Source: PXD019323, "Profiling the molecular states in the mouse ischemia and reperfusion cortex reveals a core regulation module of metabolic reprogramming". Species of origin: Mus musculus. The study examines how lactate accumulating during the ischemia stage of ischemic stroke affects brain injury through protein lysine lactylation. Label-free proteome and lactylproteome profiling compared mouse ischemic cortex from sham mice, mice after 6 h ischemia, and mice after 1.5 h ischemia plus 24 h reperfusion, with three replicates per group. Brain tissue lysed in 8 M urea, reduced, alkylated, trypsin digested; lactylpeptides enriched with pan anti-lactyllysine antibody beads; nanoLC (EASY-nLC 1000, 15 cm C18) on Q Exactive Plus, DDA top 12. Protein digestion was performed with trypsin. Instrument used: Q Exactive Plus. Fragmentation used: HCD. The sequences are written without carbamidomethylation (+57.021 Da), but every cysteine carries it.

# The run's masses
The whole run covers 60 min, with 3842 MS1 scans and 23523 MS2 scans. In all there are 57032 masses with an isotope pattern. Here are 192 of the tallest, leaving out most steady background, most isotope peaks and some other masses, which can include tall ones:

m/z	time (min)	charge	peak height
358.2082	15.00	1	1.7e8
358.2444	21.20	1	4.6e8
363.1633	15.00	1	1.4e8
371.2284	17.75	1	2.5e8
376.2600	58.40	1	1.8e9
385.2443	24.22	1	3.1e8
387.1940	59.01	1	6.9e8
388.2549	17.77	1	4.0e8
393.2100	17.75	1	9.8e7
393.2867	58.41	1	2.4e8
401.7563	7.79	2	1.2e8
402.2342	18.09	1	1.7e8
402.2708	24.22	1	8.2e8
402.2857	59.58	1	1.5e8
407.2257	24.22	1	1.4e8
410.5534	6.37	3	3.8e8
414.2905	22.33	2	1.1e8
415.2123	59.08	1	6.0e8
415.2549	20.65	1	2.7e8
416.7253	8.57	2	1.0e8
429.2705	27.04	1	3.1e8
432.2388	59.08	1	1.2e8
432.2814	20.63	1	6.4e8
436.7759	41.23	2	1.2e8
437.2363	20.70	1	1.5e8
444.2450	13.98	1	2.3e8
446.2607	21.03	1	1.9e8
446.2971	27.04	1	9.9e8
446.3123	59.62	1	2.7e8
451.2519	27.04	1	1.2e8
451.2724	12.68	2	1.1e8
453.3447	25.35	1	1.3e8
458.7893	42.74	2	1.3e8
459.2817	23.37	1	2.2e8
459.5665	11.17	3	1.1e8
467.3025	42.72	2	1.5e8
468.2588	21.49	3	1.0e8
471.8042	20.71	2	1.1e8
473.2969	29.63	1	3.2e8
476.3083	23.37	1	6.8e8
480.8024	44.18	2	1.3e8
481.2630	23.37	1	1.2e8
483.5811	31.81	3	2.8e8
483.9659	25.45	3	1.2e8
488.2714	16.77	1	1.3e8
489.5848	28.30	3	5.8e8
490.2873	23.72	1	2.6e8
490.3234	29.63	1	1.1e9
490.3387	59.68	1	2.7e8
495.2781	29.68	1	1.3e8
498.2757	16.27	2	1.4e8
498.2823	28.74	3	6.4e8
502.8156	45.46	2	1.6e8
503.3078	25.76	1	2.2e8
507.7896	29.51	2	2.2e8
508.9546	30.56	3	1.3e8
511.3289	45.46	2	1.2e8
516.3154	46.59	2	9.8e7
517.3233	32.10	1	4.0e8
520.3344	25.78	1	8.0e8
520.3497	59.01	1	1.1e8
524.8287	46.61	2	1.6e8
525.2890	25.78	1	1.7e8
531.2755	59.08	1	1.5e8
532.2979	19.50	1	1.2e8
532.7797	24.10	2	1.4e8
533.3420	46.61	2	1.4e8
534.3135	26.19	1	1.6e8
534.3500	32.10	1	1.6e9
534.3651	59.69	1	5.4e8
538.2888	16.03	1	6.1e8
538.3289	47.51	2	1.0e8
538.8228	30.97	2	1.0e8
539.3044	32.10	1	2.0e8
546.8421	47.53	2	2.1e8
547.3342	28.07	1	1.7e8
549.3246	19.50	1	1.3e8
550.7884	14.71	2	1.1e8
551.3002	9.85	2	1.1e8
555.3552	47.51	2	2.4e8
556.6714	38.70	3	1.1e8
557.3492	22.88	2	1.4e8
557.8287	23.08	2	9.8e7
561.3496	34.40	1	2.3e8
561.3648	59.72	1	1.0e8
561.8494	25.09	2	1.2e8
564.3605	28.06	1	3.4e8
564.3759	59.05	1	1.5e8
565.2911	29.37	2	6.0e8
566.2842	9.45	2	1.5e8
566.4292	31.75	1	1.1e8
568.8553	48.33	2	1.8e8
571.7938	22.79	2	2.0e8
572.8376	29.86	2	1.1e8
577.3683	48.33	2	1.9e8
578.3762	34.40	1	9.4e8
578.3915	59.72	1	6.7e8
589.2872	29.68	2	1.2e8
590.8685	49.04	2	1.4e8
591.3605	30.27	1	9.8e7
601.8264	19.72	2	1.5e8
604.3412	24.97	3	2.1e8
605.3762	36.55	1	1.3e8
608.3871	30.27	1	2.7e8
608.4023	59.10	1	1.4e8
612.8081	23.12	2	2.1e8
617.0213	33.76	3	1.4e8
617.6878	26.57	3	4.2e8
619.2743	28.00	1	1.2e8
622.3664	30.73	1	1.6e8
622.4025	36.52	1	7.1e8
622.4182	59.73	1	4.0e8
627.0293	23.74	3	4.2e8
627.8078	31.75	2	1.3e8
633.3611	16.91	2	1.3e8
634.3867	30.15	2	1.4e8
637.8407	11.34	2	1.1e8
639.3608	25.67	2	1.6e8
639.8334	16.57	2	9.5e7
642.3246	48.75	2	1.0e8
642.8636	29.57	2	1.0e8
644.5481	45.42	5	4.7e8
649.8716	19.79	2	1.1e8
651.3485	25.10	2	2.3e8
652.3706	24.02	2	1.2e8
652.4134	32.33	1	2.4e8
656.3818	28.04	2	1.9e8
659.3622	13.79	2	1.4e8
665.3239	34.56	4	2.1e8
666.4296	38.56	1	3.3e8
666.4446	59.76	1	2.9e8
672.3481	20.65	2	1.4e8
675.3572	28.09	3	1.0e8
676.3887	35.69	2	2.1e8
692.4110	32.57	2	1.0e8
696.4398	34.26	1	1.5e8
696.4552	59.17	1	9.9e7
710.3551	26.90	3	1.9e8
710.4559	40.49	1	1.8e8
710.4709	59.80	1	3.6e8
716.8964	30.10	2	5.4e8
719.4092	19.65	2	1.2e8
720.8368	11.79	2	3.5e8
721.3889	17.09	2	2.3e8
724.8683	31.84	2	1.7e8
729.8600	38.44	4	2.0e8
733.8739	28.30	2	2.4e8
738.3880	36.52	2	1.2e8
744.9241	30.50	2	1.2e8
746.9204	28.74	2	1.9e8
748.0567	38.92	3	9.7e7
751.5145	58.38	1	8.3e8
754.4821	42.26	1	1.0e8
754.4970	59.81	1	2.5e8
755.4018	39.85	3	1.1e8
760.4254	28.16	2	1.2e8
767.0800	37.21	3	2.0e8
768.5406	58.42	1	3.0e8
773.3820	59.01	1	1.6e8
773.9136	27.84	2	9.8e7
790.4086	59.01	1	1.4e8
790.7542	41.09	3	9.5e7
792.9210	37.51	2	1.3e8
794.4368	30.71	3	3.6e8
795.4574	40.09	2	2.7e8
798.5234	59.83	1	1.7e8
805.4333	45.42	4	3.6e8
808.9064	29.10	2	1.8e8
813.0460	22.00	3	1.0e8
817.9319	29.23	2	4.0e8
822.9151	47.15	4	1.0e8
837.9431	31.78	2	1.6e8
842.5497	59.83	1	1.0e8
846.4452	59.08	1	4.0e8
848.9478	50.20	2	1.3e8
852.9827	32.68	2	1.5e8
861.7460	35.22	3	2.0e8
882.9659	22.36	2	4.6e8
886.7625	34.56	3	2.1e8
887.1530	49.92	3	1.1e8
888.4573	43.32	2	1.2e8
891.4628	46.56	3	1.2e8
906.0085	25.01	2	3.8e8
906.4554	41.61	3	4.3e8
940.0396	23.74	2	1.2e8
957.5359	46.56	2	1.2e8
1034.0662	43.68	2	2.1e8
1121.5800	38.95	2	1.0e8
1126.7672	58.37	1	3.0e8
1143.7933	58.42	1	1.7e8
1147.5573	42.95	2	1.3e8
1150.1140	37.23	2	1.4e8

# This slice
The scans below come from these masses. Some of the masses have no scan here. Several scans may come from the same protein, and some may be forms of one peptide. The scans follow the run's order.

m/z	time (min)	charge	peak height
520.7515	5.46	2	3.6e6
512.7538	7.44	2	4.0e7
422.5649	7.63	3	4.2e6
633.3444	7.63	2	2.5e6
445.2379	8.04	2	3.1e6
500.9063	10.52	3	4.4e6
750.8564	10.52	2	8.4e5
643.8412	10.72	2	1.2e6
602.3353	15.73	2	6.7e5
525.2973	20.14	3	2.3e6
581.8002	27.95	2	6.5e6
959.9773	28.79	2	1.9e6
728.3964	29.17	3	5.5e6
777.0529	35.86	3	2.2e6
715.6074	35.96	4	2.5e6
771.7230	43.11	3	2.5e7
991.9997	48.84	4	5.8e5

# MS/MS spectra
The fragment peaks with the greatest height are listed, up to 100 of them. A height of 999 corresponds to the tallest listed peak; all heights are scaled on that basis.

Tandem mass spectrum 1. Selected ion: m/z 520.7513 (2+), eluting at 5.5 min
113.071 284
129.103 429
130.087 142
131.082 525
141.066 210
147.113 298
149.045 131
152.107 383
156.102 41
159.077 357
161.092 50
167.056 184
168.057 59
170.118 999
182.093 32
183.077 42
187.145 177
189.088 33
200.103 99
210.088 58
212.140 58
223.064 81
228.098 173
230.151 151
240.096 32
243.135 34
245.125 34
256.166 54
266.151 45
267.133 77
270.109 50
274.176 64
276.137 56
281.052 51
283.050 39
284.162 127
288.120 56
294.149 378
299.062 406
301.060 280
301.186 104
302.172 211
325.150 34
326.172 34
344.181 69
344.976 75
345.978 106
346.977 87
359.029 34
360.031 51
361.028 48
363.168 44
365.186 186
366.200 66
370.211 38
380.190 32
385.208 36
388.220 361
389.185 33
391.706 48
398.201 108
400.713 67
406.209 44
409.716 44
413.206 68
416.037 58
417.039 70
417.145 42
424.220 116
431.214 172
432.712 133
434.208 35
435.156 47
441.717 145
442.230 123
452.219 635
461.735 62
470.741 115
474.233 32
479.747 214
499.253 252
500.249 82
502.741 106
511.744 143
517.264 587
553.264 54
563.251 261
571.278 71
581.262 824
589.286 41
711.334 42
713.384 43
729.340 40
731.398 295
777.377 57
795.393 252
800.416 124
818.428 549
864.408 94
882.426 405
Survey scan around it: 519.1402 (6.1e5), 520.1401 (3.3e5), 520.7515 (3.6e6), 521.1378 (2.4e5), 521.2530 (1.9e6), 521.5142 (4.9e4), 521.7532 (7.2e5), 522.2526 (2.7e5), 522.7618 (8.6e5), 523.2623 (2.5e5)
Likeliest peptide: GTSK(hib)ESAM(ox)K 0.90
Annotated peaks: 129.103 y(1)-18 | 130.087 y(1)-17 | 131.082 a(2) | 141.066 b(2)-18 | 147.113 y(1) | 159.077 b(2) | 228.098 b(3)-18 | 230.151 y(2)-64 | 270.109 internal ESA-18 | 276.137 y(2)-18 | 288.120 internal ESA | 294.149 y(2) | 301.186 y(3)-64 | 365.186 y(3) | 366.200 y(6)-64(2+) | 388.220 y(4)-64 | 398.201 y(6)(2+) | 409.716 y(7)-64(2+) | 413.206 internal SK(hib)E-18 | 431.214 internal SK(hib)E | 432.712 y(7)-18(2+) | 434.208 y(4)-18 | 435.156 internal ESAM(ox) | 441.717 y(7)(2+) | 442.230 b(4)-18 | 452.219 y(4) | 511.744 p-18(2+) | 517.264 y(5)-64 | 563.251 y(5)-18 | 571.278 b(5)-18 | 581.262 y(5) | 589.286 b(5) | 729.340 b(7)-18 | 731.398 y(6)-64 | 777.377 y(6)-18 | 795.393 y(6) | 818.428 y(7)-64 | 864.408 y(7)-18 | 882.426 y(7)

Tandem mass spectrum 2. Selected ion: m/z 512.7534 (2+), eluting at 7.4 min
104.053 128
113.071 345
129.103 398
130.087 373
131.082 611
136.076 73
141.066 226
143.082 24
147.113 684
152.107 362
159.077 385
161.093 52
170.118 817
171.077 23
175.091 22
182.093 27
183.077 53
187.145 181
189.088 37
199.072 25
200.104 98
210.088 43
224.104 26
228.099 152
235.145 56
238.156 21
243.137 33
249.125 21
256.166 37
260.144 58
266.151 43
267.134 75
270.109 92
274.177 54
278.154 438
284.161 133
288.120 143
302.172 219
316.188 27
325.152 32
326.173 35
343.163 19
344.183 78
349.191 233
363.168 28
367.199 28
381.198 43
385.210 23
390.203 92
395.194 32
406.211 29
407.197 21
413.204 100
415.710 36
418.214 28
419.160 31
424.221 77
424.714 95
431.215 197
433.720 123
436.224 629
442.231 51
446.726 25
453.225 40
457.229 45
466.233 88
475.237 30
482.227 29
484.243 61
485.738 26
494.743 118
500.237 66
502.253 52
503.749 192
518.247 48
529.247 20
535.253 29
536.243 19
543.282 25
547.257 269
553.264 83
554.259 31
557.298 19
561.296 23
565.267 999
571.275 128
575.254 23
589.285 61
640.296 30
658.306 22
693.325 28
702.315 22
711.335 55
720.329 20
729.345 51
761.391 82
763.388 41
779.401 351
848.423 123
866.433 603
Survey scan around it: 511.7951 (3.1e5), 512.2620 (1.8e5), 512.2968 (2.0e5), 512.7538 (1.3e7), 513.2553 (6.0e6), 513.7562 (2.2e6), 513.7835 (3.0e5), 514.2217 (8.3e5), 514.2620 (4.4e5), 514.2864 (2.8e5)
Against scan 1, the neutral mass is about 16.00 Da lighter. Recurring here: that scan's b(2), b(5) and y(1). Shifted by that mass: that scan's y(2) to 278.154, y(3) to 349.191, y(4) to 436.224, y(5) to 565.267, y(6) to 779.401.
Likeliest peptide: GTSK(hib)ESAMK 0.90
Annotated peaks: 104.053 M immonium | 129.103 y(1)-18 | 130.087 y(1)-17 | 131.082 a(2) | 141.066 b(2)-18 | 147.113 y(1) | 159.077 b(2) | 161.093 internal TS-28 | 171.077 internal TS-18 | 189.088 internal TS | 228.099 b(3)-18 | 260.144 y(2)-18 | 270.109 internal ESA-18 | 274.177 internal SK(hib)-28 | 278.154 y(2) | 284.161 internal SK(hib)-18 | 288.120 internal ESA | 302.172 internal SK(hib) | 316.188 internal K(hib)E-28 | 326.173 internal K(hib)E-18 | 344.183 internal K(hib)E | 349.191 y(3) | 381.198 y(6)-18(2+) | 390.203 y(6)(2+) | 413.204 internal SK(hib)E-18 | 418.214 y(4)-18 | 419.160 internal ESAM | 424.714 y(7)-18(2+) | 431.215 internal SK(hib)E | 433.720 y(7)(2+) | 436.224 y(4) | 442.231 b(4)-18 | 475.237 y(8)-18(2+) | 484.243 y(8)(2+) | 502.253 internal K(hib)ESA | 503.749 p-18(2+) | 518.247 internal SK(hib)ES | 547.257 y(5)-18 | 565.267 y(5) | 571.275 b(5)-18 | 589.285 b(5) | 658.306 b(6)-18 | 729.345 b(7)-18 | 761.391 y(6)-18 | 779.401 y(6) | 848.423 y(7)-18 | 866.433 y(7)

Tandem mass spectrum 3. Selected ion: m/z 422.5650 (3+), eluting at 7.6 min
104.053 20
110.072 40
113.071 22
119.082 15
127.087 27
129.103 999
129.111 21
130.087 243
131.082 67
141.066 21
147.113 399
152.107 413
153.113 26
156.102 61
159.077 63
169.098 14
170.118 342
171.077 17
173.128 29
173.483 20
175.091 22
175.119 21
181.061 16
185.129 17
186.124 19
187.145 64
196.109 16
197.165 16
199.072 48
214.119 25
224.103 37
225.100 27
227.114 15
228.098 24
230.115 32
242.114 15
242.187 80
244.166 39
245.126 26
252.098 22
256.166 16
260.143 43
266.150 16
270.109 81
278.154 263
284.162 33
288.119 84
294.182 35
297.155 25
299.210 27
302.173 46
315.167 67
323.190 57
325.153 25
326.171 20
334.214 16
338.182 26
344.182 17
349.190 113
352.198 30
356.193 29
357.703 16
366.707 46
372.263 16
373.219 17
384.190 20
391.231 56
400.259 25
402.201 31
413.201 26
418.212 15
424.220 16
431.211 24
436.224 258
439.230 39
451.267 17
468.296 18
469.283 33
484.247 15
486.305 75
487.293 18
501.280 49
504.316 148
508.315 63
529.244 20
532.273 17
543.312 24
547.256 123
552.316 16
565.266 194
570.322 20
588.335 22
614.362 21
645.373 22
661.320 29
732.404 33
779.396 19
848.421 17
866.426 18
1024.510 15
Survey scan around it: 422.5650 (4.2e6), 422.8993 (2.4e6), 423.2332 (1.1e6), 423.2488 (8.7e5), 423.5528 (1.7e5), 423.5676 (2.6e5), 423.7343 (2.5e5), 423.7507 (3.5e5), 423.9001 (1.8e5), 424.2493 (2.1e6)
Against scan 2, the neutral mass is about 241.18 Da heavier. Shared peaks include that scan's y(1), y(2), y(3), y(4), y(5), y(6), y(7) and y(8)(2+). Shifted by that mass: scan 2's b(2) to 400.259 (b(4) here).
Likeliest peptide: LKGTSK(hib)ESAMK 0.90
Annotated peaks: 104.053 M immonium | 129.103 y(1)-18 | 130.087 y(1)-17 | 147.113 y(1) | 242.187 b(2) | 260.143 y(2)-18 | 270.109 internal ESA-18 | 278.154 y(2) | 288.119 internal ESA | 299.210 b(3) | 349.190 y(3) | 372.263 a(4) | 400.259 b(4) | 418.212 y(4)-18 | 436.224 y(4) | 469.283 b(5)-18 | 484.247 y(8)(2+) | 487.293 b(5) | 547.256 y(5)-18 | 565.266 y(5) | 779.396 y(6) | 848.421 y(7)-18 | 866.426 y(7) | 1024.510 y(9)

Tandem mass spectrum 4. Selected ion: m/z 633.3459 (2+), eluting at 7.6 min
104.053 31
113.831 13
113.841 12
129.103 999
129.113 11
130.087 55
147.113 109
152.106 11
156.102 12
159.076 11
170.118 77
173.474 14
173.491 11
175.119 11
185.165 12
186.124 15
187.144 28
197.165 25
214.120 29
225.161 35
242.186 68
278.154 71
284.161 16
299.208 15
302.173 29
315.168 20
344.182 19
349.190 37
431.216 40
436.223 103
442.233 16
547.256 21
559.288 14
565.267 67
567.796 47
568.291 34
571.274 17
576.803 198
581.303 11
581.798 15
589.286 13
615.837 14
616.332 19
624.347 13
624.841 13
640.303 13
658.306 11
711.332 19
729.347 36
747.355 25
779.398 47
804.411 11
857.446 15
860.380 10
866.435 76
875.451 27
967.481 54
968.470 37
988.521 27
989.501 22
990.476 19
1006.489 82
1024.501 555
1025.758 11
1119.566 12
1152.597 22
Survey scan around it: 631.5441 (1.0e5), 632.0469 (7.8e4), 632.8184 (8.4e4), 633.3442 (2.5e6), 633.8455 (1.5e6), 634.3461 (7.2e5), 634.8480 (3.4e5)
The same neutral mass as scan 3, at another charge and at about the same time. The peaks in common include scan 3's y(1), y(2), y(3), y(4), y(5), y(6), y(7) and y(9).
Likeliest peptide: LKGTSK(hib)ESAMK 0.90
Annotated peaks: 104.053 M immonium | 129.103 y(1)-18 | 130.087 y(1)-17 | 147.113 y(1) | 159.076 internal GT | 186.124 internal KG | 225.161 b(2)-17 | 242.186 b(2) | 278.154 y(2) | 284.161 internal SK(hib)-18 | 299.208 b(3) | 302.173 internal SK(hib) | 344.182 internal K(hib)E | 349.190 y(3) | 431.216 internal SK(hib)E | 436.223 y(4) | 547.256 y(5)-18 | 565.267 y(5) | 567.796 y(10)-18(2+) | 568.291 y(10)-17(2+) | 576.803 y(10)(2+) | 779.398 y(6) | 866.435 y(7) | 967.481 y(8) | 1006.489 y(9)-18 | 1024.501 y(9) | 1119.566 b(10) | 1152.597 y(10)

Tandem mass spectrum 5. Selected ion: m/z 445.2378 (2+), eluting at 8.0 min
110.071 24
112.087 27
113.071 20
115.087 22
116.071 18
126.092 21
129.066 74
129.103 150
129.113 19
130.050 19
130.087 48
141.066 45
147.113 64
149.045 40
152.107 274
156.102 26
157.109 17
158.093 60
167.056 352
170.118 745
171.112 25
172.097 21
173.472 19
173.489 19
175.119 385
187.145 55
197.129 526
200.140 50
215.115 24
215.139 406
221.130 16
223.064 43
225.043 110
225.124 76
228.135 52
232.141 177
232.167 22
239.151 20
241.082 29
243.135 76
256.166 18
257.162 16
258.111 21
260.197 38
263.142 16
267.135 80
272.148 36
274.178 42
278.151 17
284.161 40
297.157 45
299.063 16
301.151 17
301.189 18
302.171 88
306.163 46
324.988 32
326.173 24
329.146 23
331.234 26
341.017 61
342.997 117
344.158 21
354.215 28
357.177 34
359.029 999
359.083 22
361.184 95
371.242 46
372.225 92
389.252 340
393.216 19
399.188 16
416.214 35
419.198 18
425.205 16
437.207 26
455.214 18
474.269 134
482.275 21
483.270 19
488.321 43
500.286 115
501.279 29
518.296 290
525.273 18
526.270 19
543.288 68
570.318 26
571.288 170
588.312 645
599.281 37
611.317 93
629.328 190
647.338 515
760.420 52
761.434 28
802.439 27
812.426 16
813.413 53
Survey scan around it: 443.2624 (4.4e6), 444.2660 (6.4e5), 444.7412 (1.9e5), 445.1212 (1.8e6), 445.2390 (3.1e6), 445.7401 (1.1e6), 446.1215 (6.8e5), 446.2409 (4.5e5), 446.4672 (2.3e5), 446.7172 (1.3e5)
Likeliest peptide: SK(hib)NLEGR 0.90
Annotated peaks: 112.087 R-17 immonium | 129.113 R immonium | 157.109 y(1)-18 | 158.093 y(1)-17 | 175.119 y(1) | 215.115 y(2)-17 | 232.141 y(2) | 274.178 a(2) | 284.161 b(2)-18 | 302.171 b(2) | 344.158 y(3)-17 | 357.177 internal NLE | 361.184 y(3) | 393.216 y(6)-17(2+) | 399.188 b(3)-17 | 416.214 b(3) | 474.269 y(4) | 571.288 y(5)-17 | 588.312 y(5) | 802.439 y(6)
Likely interfering peptide: ELEETIR/2 at m/z 445.23, with 243.135 b(2) | 389.252 y(3) | 518.296 y(4) | 647.338 y(5) | 760.420 y(6)

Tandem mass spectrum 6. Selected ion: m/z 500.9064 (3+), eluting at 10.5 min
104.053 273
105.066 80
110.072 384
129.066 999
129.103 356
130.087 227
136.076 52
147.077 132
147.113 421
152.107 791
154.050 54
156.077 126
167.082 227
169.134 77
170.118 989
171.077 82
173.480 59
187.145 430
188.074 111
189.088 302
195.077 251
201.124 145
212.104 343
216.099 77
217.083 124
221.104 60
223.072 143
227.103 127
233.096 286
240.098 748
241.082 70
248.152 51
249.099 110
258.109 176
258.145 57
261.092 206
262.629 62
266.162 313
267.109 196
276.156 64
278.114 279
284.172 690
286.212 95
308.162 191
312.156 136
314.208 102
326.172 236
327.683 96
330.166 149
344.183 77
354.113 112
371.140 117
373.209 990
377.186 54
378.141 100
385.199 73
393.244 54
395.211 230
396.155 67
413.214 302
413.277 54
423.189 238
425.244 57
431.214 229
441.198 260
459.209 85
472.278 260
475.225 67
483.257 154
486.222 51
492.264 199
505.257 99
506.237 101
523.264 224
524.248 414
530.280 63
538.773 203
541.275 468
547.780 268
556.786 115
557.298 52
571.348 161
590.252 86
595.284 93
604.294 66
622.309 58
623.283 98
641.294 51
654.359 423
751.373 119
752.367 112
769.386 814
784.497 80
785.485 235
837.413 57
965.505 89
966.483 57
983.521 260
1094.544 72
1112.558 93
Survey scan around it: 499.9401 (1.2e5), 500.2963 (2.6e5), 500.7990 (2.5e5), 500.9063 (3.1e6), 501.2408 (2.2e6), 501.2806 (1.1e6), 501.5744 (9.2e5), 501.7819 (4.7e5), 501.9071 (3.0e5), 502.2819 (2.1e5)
Likeliest peptide: EQMEK(hib)DIQEHK 0.90
Annotated peaks: 104.053 M immonium | 110.072 H immonium | 129.103 y(1)-18 | 130.087 y(1)-17 | 147.113 y(1) | 240.098 b(2)-18 | 241.082 b(2)-17 | 258.109 b(2) | 262.629 y(4)-17(2+) | 266.162 y(2)-18 | 284.172 y(2) | 327.683 y(5)(2+) | 371.140 b(3)-18 | 385.199 y(6)(2+) | 413.214 y(3) | 441.198 internal EK(hib)D-18 | 459.209 internal EK(hib)D | 475.225 internal MEK(hib) | 483.257 y(7)-18(2+) | 486.222 internal DIQE | 492.264 y(7)(2+) | 523.264 y(4)-18 | 524.248 y(4)-17 | 541.275 y(4) | 547.780 y(8)-18(2+) | 556.786 y(8)(2+) | 590.252 internal MEK(hib)D | 622.309 y(9)(2+) | 654.359 y(5) | 751.373 y(6)-18 | 752.367 y(6)-17 | 769.386 y(6) | 965.505 y(7)-18 | 966.483 y(7)-17 | 983.521 y(7) | 1094.544 y(8)-18 | 1112.558 y(8)

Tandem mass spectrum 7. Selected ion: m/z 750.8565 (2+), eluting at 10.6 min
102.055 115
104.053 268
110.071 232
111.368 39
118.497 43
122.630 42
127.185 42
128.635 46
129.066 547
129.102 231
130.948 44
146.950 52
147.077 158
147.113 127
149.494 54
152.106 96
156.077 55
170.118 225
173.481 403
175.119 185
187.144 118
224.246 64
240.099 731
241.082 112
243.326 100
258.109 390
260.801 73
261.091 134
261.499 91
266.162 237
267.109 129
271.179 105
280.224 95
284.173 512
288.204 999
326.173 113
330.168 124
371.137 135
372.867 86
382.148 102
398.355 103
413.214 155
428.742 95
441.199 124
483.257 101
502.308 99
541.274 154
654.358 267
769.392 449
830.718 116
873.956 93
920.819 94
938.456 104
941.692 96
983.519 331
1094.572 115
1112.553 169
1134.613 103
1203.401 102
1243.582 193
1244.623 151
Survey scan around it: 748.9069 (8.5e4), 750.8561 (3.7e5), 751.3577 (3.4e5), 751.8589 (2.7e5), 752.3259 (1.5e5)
The same neutral mass as scan 6, in a different charge state and at about the same time. Recurring here: that scan's y(1), y(2), y(3), y(4), y(5), y(6), y(7) and y(8).
Likeliest peptide: EQMEK(hib)DIQEHK 0.90
Annotated peaks: 102.055 a(1) | 104.053 M immonium | 110.071 H immonium | 129.102 y(1)-18 | 147.113 y(1) | 240.099 b(2)-18 | 241.082 b(2)-17 | 258.109 b(2) | 261.091 internal ME | 266.162 y(2)-18 | 267.109 internal EH | 284.173 y(2) | 330.168 internal K(hib)D | 371.137 b(3)-18 | 413.214 y(3) | 483.257 y(7)-18(2+) | 541.274 y(4) | 654.358 y(5) | 769.392 y(6) | 983.519 y(7) | 1112.553 y(8)

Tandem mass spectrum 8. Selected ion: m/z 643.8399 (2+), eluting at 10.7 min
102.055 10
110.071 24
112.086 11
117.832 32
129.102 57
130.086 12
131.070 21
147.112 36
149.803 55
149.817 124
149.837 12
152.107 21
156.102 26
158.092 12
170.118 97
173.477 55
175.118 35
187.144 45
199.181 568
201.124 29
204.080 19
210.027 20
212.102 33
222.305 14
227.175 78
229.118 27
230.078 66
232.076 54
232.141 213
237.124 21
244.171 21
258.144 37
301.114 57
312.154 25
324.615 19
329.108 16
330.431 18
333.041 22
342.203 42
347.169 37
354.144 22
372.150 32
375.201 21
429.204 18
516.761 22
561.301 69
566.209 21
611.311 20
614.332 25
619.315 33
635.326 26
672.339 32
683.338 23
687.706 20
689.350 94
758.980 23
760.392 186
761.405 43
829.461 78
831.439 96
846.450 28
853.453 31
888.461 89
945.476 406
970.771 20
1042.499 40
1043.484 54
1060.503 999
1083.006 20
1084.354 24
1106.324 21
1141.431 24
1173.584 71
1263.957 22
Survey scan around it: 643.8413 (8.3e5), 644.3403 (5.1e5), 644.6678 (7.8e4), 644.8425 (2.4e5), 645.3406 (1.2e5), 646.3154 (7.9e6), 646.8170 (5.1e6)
Likeliest peptide: IIDGGAAQK(hib)DGR 0.90
Annotated peaks: 112.086 R-17 immonium | 158.092 y(1)-17 | 175.118 y(1) | 199.181 a(2) | 201.124 internal ID-28 | 227.175 b(2) | 229.118 internal ID | 230.078 internal DGG | 232.141 y(2) | 301.114 internal DGGA | 342.203 b(3) | 347.169 y(3) | 561.301 y(4) | 635.326 p-17(2+) | 672.339 y(5)-17 | 689.350 y(5) | 760.392 y(6) | 831.439 y(7) | 888.461 y(8) | 945.476 y(9) | 1042.499 y(10)-18 | 1043.484 y(10)-17 | 1060.503 y(10) | 1173.584 y(11)

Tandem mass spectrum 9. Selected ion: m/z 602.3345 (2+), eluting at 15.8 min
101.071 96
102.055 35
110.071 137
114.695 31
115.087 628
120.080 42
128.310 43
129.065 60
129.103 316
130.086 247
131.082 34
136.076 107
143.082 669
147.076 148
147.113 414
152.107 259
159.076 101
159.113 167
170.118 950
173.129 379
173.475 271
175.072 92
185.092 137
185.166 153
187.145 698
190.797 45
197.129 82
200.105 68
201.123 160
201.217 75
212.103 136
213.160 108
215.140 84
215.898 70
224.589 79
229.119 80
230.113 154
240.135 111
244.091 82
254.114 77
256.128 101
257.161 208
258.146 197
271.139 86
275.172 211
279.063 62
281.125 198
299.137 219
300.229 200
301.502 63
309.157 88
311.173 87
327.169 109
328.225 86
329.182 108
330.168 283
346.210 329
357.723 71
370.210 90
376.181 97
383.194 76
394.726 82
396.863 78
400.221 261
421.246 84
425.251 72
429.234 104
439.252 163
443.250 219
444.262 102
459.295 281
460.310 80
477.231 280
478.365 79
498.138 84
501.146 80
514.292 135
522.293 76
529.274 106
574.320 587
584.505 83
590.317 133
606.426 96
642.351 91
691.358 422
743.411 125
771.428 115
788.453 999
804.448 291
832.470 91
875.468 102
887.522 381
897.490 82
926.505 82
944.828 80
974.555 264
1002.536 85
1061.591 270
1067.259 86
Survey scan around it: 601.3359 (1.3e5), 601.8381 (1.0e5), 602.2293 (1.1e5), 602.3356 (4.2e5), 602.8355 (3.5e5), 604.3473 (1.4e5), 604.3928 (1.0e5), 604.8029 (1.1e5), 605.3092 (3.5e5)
Likeliest peptide: AASSVK(hib)DLAQK 0.90
Annotated peaks: 101.071 Q immonium | 115.087 a(2) | 129.103 y(1)-18 | 130.086 y(1)-17 | 143.082 b(2) | 147.113 y(1) | 212.103 b(3)-18 | 230.113 b(3) | 257.161 y(2)-18 | 258.146 y(2)-17 | 275.172 y(2) | 299.137 b(4)-18 | 329.182 y(3)-17 | 346.210 y(3) | 394.726 y(6)(2+) | 429.234 internal VK(hib)D | 443.250 internal K(hib)DL | 444.262 y(7)(2+) | 459.295 y(4) | 514.292 internal K(hib)DLA | 522.293 y(9)-18(2+) | 529.274 b(10)(2+) | 574.320 y(5) | 771.428 y(6)-17 | 788.453 y(6) | 887.522 y(7) | 974.555 y(8) | 1061.591 y(9)

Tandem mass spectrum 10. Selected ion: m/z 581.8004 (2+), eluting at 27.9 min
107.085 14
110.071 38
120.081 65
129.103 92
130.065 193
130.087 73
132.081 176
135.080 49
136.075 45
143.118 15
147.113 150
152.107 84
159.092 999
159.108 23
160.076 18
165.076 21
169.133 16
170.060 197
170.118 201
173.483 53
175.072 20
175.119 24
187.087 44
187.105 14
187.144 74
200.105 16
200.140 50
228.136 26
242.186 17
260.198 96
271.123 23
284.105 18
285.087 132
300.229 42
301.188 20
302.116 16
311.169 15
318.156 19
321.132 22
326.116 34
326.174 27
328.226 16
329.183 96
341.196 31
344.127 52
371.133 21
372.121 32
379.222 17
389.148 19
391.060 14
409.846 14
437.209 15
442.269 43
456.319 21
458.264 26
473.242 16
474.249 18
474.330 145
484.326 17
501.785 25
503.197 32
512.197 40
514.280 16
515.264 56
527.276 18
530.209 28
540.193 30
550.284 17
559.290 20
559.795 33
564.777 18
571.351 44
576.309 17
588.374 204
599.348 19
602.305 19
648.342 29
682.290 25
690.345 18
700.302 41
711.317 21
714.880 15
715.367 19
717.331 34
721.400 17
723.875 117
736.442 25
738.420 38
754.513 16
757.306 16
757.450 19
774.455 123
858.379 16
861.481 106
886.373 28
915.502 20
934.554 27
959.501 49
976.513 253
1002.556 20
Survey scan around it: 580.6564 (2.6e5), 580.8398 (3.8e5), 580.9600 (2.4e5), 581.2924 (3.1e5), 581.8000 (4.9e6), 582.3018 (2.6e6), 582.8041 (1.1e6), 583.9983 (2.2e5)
Likeliest peptide: WDSWNK(hib)LK 0.90
Annotated peaks: 129.103 y(1)-18 | 130.087 y(1)-17 | 147.113 y(1) | 159.092 W immonium | 242.186 y(2)-18 | 260.198 y(2) | 284.105 b(2)-18 | 300.229 internal K(hib)L-28 | 301.188 internal NK(hib)-28 | 302.116 b(2) | 328.226 internal K(hib)L | 329.183 internal NK(hib) | 371.133 b(3)-18 | 389.148 b(3) | 442.269 internal NK(hib)L | 456.319 y(3)-18 | 474.330 y(3) | 515.264 internal WNK(hib) | 571.351 y(4)-17 | 588.374 y(4) | 774.455 y(5) | 861.481 y(6) | 886.373 b(6)-17 | 976.513 y(7)

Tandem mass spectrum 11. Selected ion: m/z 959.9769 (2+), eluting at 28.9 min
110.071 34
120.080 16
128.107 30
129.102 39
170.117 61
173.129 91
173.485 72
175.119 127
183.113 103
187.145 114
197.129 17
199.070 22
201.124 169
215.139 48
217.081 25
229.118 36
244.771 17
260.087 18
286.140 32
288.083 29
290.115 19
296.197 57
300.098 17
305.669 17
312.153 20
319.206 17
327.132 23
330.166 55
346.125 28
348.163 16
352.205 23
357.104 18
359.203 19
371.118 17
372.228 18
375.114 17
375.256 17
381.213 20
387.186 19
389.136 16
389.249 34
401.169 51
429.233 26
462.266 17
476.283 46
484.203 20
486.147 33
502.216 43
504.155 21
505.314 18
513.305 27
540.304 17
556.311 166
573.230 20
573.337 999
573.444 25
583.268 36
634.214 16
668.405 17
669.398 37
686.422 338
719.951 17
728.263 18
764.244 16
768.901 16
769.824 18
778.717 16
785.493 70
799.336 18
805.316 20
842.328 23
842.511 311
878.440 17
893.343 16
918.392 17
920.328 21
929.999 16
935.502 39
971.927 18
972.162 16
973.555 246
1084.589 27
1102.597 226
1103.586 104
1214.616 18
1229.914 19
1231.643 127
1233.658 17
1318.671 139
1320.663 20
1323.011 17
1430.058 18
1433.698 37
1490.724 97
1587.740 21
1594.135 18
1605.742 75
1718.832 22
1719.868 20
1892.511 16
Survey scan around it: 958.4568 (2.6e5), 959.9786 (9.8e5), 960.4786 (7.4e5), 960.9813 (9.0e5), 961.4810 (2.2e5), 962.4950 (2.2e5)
Likeliest peptide: VTLDGDSEEMGVIPSK(hib)R 0.90
Annotated peaks: 173.129 a(2) | 175.119 y(1) | 183.113 b(2)-18 | 187.145 internal TL-28 | 197.129 internal TL-18 | 199.070 internal SE-18 | 201.124 b(2) | 215.139 internal TL | 217.081 internal SE | 229.118 internal LD | 260.087 internal GDS | 286.140 internal LDG | 288.083 internal DGD | 296.197 b(3)-18 | 312.153 internal TLD-18 | 330.166 internal TLD | 346.125 internal SEE | 372.228 y(2)-17 | 375.114 internal DGDS | 387.186 internal TLDG | 389.249 y(2) | 401.169 internal LDGD | 429.233 b(4) | 476.283 y(3) | 556.311 y(4)-17 | 573.337 y(4) | 583.268 b(6)-18 | 668.405 y(5)-18 | 669.398 y(5)-17 | 686.422 y(5) | 785.493 y(6) | 842.511 y(7) | 973.555 y(8) | 1084.589 y(9)-18 | 1102.597 y(9) | 1214.616 y(10)-17 | 1231.643 y(10) | 1318.671 y(11) | 1433.698 y(12) | 1490.724 y(13) | 1587.740 y(14)-18 | 1605.742 y(14) | 1718.832 y(15)

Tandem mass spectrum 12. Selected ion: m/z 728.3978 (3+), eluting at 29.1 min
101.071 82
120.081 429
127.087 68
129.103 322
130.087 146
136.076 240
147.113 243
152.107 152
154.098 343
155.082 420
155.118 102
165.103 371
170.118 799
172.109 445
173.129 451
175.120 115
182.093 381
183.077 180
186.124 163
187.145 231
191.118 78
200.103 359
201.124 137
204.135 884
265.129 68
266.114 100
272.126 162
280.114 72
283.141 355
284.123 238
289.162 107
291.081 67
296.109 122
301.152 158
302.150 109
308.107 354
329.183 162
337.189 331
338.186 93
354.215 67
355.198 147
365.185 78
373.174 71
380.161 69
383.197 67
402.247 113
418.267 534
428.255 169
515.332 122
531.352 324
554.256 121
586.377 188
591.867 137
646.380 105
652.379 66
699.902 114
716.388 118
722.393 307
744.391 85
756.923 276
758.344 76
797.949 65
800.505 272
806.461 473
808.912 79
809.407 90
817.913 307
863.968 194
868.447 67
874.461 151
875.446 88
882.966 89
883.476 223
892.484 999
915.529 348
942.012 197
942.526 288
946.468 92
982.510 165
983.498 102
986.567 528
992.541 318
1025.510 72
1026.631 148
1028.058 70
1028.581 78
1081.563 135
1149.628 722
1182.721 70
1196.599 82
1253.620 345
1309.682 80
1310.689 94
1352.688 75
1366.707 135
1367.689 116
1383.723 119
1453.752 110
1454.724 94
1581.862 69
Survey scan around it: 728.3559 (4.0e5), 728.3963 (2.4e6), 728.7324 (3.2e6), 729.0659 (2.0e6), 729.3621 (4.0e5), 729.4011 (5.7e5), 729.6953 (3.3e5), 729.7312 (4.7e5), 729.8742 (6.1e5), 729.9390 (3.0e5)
Likeliest peptide: QATVGDVNTDRPGLLDLK(hib)GK 0.90
Annotated peaks: 101.071 a(1) | 127.087 internal PG-28 | 129.103 y(1)-18 | 130.087 y(1)-17 | 147.113 y(1) | 155.082 internal PG | 172.109 a(2) | 182.093 b(2)-18 | 183.077 b(2)-17 | 186.124 y(2)-18 | 200.103 b(2) | 201.124 y(3)-17(2+) | 204.135 y(2) | 272.126 internal VGD | 283.141 b(3)-18 | 284.123 b(3)-17 | 301.152 b(3) | 329.183 internal ATVG | 373.174 internal TVGD | 383.197 b(4)-17 | 418.267 y(3) | 531.352 y(4) | 554.256 b(6)-18 | 591.867 y(10)(2+) | 646.380 y(5) | 699.902 y(12)(2+) | 722.393 p-18(3+) | 756.923 y(13)(2+) | 797.949 y(14)-17(2+) | 806.461 y(14)(2+) | 817.913 b(16)-18(2+) | 863.968 y(15)(2+) | 874.461 b(17)-18(2+) | 883.476 y(16)-18(2+) | 892.484 y(16)(2+) | 942.012 y(17)(2+) | 992.541 y(18)(2+) | 1026.631 y(9) | 1028.058 y(19)(2+) | 1182.721 y(10)

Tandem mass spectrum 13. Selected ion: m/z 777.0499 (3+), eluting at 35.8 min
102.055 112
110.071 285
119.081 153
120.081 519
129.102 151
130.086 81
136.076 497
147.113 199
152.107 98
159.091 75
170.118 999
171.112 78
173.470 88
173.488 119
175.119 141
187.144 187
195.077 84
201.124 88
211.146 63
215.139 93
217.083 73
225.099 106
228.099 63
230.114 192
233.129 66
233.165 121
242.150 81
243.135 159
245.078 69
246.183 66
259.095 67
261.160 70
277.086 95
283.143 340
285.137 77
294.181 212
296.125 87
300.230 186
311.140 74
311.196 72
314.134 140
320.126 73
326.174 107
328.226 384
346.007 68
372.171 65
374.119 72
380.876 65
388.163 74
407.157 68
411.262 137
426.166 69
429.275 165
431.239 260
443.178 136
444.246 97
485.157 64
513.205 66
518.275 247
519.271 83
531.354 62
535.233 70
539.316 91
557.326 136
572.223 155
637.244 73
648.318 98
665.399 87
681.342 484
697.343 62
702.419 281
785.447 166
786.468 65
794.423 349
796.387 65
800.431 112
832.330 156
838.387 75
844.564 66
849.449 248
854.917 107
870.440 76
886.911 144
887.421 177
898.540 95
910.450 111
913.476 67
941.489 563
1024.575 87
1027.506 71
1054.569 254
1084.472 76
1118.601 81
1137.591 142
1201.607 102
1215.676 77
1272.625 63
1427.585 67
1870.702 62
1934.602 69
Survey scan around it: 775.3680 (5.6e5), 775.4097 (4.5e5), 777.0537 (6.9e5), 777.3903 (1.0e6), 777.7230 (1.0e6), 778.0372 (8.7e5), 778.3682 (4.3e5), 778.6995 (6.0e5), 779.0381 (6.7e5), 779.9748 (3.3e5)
Likeliest peptide: LK(hib)TQPTDEEM(ox)LFIYSHFK 0.90
Annotated peaks: 102.055 E immonium | 110.071 H immonium | 120.081 F immonium | 129.102 y(1)-18 | 130.086 y(1)-17 | 136.076 Y immonium | 147.113 y(1) | 215.139 b(3)(2+) | 217.083 internal TD | 225.099 internal SH | 230.114 internal TQ | 233.165 internal LF-28 | 245.078 internal DE | 259.095 internal EE | 261.160 internal LF | 277.086 internal EM(ox) | 285.137 internal HF | 294.181 y(2) | 296.125 internal PTD-18 | 300.230 a(2) | 311.196 b(2)-17 | 314.134 internal PTD | 328.226 b(2) | 374.119 internal DEE | 388.163 internal YSH | 411.262 b(3)-18 | 429.275 b(3) | 431.239 y(3) | 443.178 internal PTDE | 444.246 internal K(hib)TQ | 518.275 y(4) | 519.271 y(8)-17(2+) | 535.233 internal YSHF | 539.316 b(4)-18 | 557.326 b(4) | 572.223 internal PTDEE | 681.342 y(5) | 794.423 y(6) | 838.387 y(13)(2+) | 854.917 y(14)-64(2+) | 886.911 y(14)(2+) | 887.421 y(14)(2+) iso1 | 941.489 y(7) | 1054.569 y(8) | 1201.607 y(9)

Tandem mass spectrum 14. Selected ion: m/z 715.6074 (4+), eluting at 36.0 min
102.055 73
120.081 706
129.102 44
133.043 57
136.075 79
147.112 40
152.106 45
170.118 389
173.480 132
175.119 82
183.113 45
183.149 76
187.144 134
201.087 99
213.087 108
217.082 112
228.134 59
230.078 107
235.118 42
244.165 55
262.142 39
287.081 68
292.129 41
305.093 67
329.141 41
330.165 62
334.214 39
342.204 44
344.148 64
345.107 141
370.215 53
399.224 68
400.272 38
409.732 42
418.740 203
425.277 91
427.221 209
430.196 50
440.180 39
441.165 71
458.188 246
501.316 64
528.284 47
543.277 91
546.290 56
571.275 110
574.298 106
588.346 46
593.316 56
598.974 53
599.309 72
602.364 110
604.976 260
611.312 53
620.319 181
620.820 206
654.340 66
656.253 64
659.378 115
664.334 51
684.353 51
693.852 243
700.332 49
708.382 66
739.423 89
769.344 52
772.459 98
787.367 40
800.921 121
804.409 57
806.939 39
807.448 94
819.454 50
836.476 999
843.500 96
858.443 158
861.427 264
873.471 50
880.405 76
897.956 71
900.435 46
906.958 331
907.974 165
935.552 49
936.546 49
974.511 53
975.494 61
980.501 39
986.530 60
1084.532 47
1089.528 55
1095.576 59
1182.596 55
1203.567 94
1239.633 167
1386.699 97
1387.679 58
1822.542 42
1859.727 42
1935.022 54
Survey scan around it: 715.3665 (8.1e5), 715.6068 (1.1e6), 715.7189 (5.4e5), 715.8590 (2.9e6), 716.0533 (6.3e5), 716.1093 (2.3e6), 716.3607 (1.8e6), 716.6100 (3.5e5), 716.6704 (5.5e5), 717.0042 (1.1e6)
Likeliest peptide: INDDLISEFPDK(hib)FGSCVPHTTRPK 0.90
Annotated peaks: 102.055 E immonium | 120.081 F immonium | 129.102 y(1)-18 | 133.043 C(cam) immonium | 147.112 y(1) | 213.087 internal PD | 217.082 internal SE | 228.134 b(2) | 230.078 internal ND | 235.118 internal PH | 244.165 y(2) | 287.081 internal GSC-18 | 292.129 internal FGS | 305.093 internal GSC | 330.165 internal DK(hib) | 342.204 internal DLI | 344.148 internal DDL | 345.107 internal NDD | 370.215 y(6)(2+) | 400.272 y(3) | 409.732 y(7)-18(2+) | 418.740 y(7)(2+) | 427.221 internal PDK(hib) | 430.196 a(4) | 440.180 b(4)-18 | 441.165 b(4)-17 | 458.188 b(4) | 501.316 y(4) | 543.277 a(5) | 571.275 b(5) | 593.316 internal PHTTR | 602.364 y(5) | 604.976 y(15)(3+) | 611.312 y(11)-18(2+) | 620.319 y(11)(2+) | 620.820 y(11)(2+) iso1 | 684.353 b(6) | 693.852 y(12)(2+) | 739.423 y(6) | 800.921 y(13)(2+) | 819.454 y(7)-17 | 836.476 y(7) | 858.443 y(14)(2+) | 897.956 y(15)-18(2+) | 900.435 b(8) | 906.958 y(15)(2+) | 935.552 y(8) | 980.501 y(16)(2+) | 1095.576 y(9) | 1182.596 y(10) | 1239.633 y(11) | 1386.699 y(12)

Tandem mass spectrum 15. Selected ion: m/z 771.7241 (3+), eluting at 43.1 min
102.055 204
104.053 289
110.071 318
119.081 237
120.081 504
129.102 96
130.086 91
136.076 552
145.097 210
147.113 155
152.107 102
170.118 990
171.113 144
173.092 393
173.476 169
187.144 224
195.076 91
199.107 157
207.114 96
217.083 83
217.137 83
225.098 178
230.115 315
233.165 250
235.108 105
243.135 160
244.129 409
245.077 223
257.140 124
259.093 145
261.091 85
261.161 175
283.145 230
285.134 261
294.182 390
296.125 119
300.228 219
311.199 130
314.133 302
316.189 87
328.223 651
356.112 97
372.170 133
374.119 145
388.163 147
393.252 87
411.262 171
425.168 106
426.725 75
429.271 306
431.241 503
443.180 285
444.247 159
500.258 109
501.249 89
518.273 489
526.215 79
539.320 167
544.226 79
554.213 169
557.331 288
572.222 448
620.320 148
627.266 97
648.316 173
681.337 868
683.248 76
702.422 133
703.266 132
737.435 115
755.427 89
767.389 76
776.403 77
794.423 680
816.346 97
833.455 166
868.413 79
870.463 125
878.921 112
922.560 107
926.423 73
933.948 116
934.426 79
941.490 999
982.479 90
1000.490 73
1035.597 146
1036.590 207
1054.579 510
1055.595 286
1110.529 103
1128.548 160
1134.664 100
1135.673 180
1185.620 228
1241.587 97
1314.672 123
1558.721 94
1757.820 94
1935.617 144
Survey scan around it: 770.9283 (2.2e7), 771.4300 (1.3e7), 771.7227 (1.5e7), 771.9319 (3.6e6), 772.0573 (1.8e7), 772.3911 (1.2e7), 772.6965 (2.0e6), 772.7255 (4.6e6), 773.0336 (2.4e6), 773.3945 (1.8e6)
Likeliest peptide: LK(hib)TQPTDEEMLFIYSHFK 0.45
Annotated peaks: 102.055 E immonium | 104.053 M immonium | 110.071 H immonium | 120.081 F immonium | 129.102 y(1)-18 | 130.086 y(1)-17 | 136.076 Y immonium | 147.113 y(1) | 171.113 internal PT-28 | 199.107 internal PT | 217.083 internal TD | 225.098 internal SH | 230.115 internal TQ | 233.165 internal LF-28 | 245.077 internal DE | 257.140 internal HF-28 | 259.093 internal EE | 261.091 internal EM | 261.161 internal LF | 285.134 internal HF | 294.182 y(2) | 296.125 internal PTD-18 | 300.228 a(2) | 311.199 b(2)-17 | 314.133 internal PTD | 316.189 internal K(hib)T | 328.223 b(2) | 356.112 internal DEE-18 | 372.170 internal SHF | 374.119 internal DEE | 388.163 internal YSH | 411.262 b(3)-18 | 426.725 b(7)-18(2+) | 429.271 b(3) | 431.241 y(3) | 443.180 internal PTDE | 444.247 internal K(hib)TQ | 500.258 b(8)(2+) | 501.249 y(4)-17 | 518.273 y(4) | 539.320 b(4)-18 | 557.331 b(4) | 572.222 internal PTDEE | 681.337 y(5) | 703.266 internal PTDEEM | 755.427 b(6) | 776.403 y(6)-18 | 794.423 y(6) | 870.463 b(7) | 878.921 y(14)(2+) | 933.948 y(15)-18(2+) | 934.426 y(15)-17(2+) | 941.490 y(7) | 982.479 b(8)-17 | 1054.579 y(8) | 1110.529 b(9)-18 | 1128.548 b(9) | 1185.620 y(9) | 1241.587 b(10)-18 | 1314.672 y(10) | 1558.721 y(12)

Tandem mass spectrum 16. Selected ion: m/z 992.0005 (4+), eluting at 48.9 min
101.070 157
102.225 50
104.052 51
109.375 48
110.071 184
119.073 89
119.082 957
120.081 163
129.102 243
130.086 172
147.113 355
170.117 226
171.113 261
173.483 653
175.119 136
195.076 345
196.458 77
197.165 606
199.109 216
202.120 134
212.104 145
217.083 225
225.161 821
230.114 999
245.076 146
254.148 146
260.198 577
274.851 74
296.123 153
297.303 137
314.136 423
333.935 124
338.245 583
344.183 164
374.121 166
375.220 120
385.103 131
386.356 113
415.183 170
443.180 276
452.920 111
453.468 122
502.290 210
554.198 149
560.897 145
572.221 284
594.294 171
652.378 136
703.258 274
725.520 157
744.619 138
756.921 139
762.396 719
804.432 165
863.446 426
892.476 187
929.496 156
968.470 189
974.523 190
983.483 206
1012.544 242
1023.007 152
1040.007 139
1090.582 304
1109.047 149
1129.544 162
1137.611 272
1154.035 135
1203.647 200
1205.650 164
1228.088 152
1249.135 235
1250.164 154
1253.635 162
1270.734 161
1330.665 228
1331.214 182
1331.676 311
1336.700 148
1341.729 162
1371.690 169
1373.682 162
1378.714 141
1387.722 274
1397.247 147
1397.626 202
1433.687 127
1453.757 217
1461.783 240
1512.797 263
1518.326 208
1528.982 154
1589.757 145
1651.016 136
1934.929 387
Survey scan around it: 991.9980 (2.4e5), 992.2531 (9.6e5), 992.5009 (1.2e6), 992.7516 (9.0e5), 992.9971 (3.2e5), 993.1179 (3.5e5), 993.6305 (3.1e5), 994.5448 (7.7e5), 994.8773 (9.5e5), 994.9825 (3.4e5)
Likeliest peptide: TQPTDEEMLFIYSHFK(hib)QATVGDVNTDRPGLLDLK 0.25
Annotated peaks: 101.070 Q immonium | 104.052 M immonium | 110.071 H immonium | 120.081 F immonium | 129.102 y(1)-18 | 130.086 y(1)-17 | 147.113 y(1) | 202.120 a(2) | 212.104 b(2)-18 | 230.114 b(2) | 260.198 y(2) | 375.220 y(3) | 892.476 y(17)(2+) | 1205.650 y(21)(2+) | 1249.135 y(22)(2+) | 1330.665 y(23)(2+) | 1378.714 y(24)-17(2+) | 1512.797 y(14)

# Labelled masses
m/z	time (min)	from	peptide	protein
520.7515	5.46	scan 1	GTSK(hib)ESAM(ox)K	Dbi
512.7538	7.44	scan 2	GTSK(hib)ESAMK	Dbi
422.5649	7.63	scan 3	LKGTSK(hib)ESAMK	Dbi
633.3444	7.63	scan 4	LKGTSK(hib)ESAMK	Dbi
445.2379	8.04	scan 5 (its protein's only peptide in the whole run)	SK(hib)NLEGR	Snx4 (rests on one peptide)
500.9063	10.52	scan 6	EQMEK(hib)DIQEHK	Dlg2 (or a close relative)
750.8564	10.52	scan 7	EQMEK(hib)DIQEHK	Dlg2 (or a close relative)
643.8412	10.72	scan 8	IIDGGAAQK(hib)DGR	Dlg2
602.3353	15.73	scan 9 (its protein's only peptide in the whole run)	AASSVK(hib)DLAQK	Vps13c (rests on one peptide)
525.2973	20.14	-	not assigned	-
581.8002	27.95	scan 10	WDSWNK(hib)LK	Dbi
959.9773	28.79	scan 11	VTLDGDSEEMGVIPSK(hib)R	Dlg2
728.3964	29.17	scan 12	QATVGDVNTDRPGLLDLK(hib)GK	Dbi
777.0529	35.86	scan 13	LK(hib)TQPTDEEM(ox)LFIYSHFK	Dbi
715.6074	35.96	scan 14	INDDLISEFPDK(hib)FGSCVPHTTRPK	Dlg2
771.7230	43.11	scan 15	LK(hib)TQPTDEEMLFIYSHFK (only a guess)	Dbi, if the peptide is right
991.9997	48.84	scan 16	TQPTDEEMLFIYSHFK(hib)QATVGDVNTDRPGLLDLK (only a guess)	Dbi, if the peptide is right

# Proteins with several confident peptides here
- Scans 1, 2, 3, 4, 10, 12 and 13: 5 peptides of Acyl-CoA-binding protein (Dbi, P31786). These scans cover residues 16-53 and 56-72 of its 87 residues. Scans 15 and 16 may belong here too.
- Scans 6, 7, 8, 11 and 14: 4 peptides of Disks large homolog 2 (Dlg2, Q91XM9). These scans cover residues 227-238, 584-600, 675-698 and 715-725 of its 852 residues. 1 of the peptides could also come from a close relative.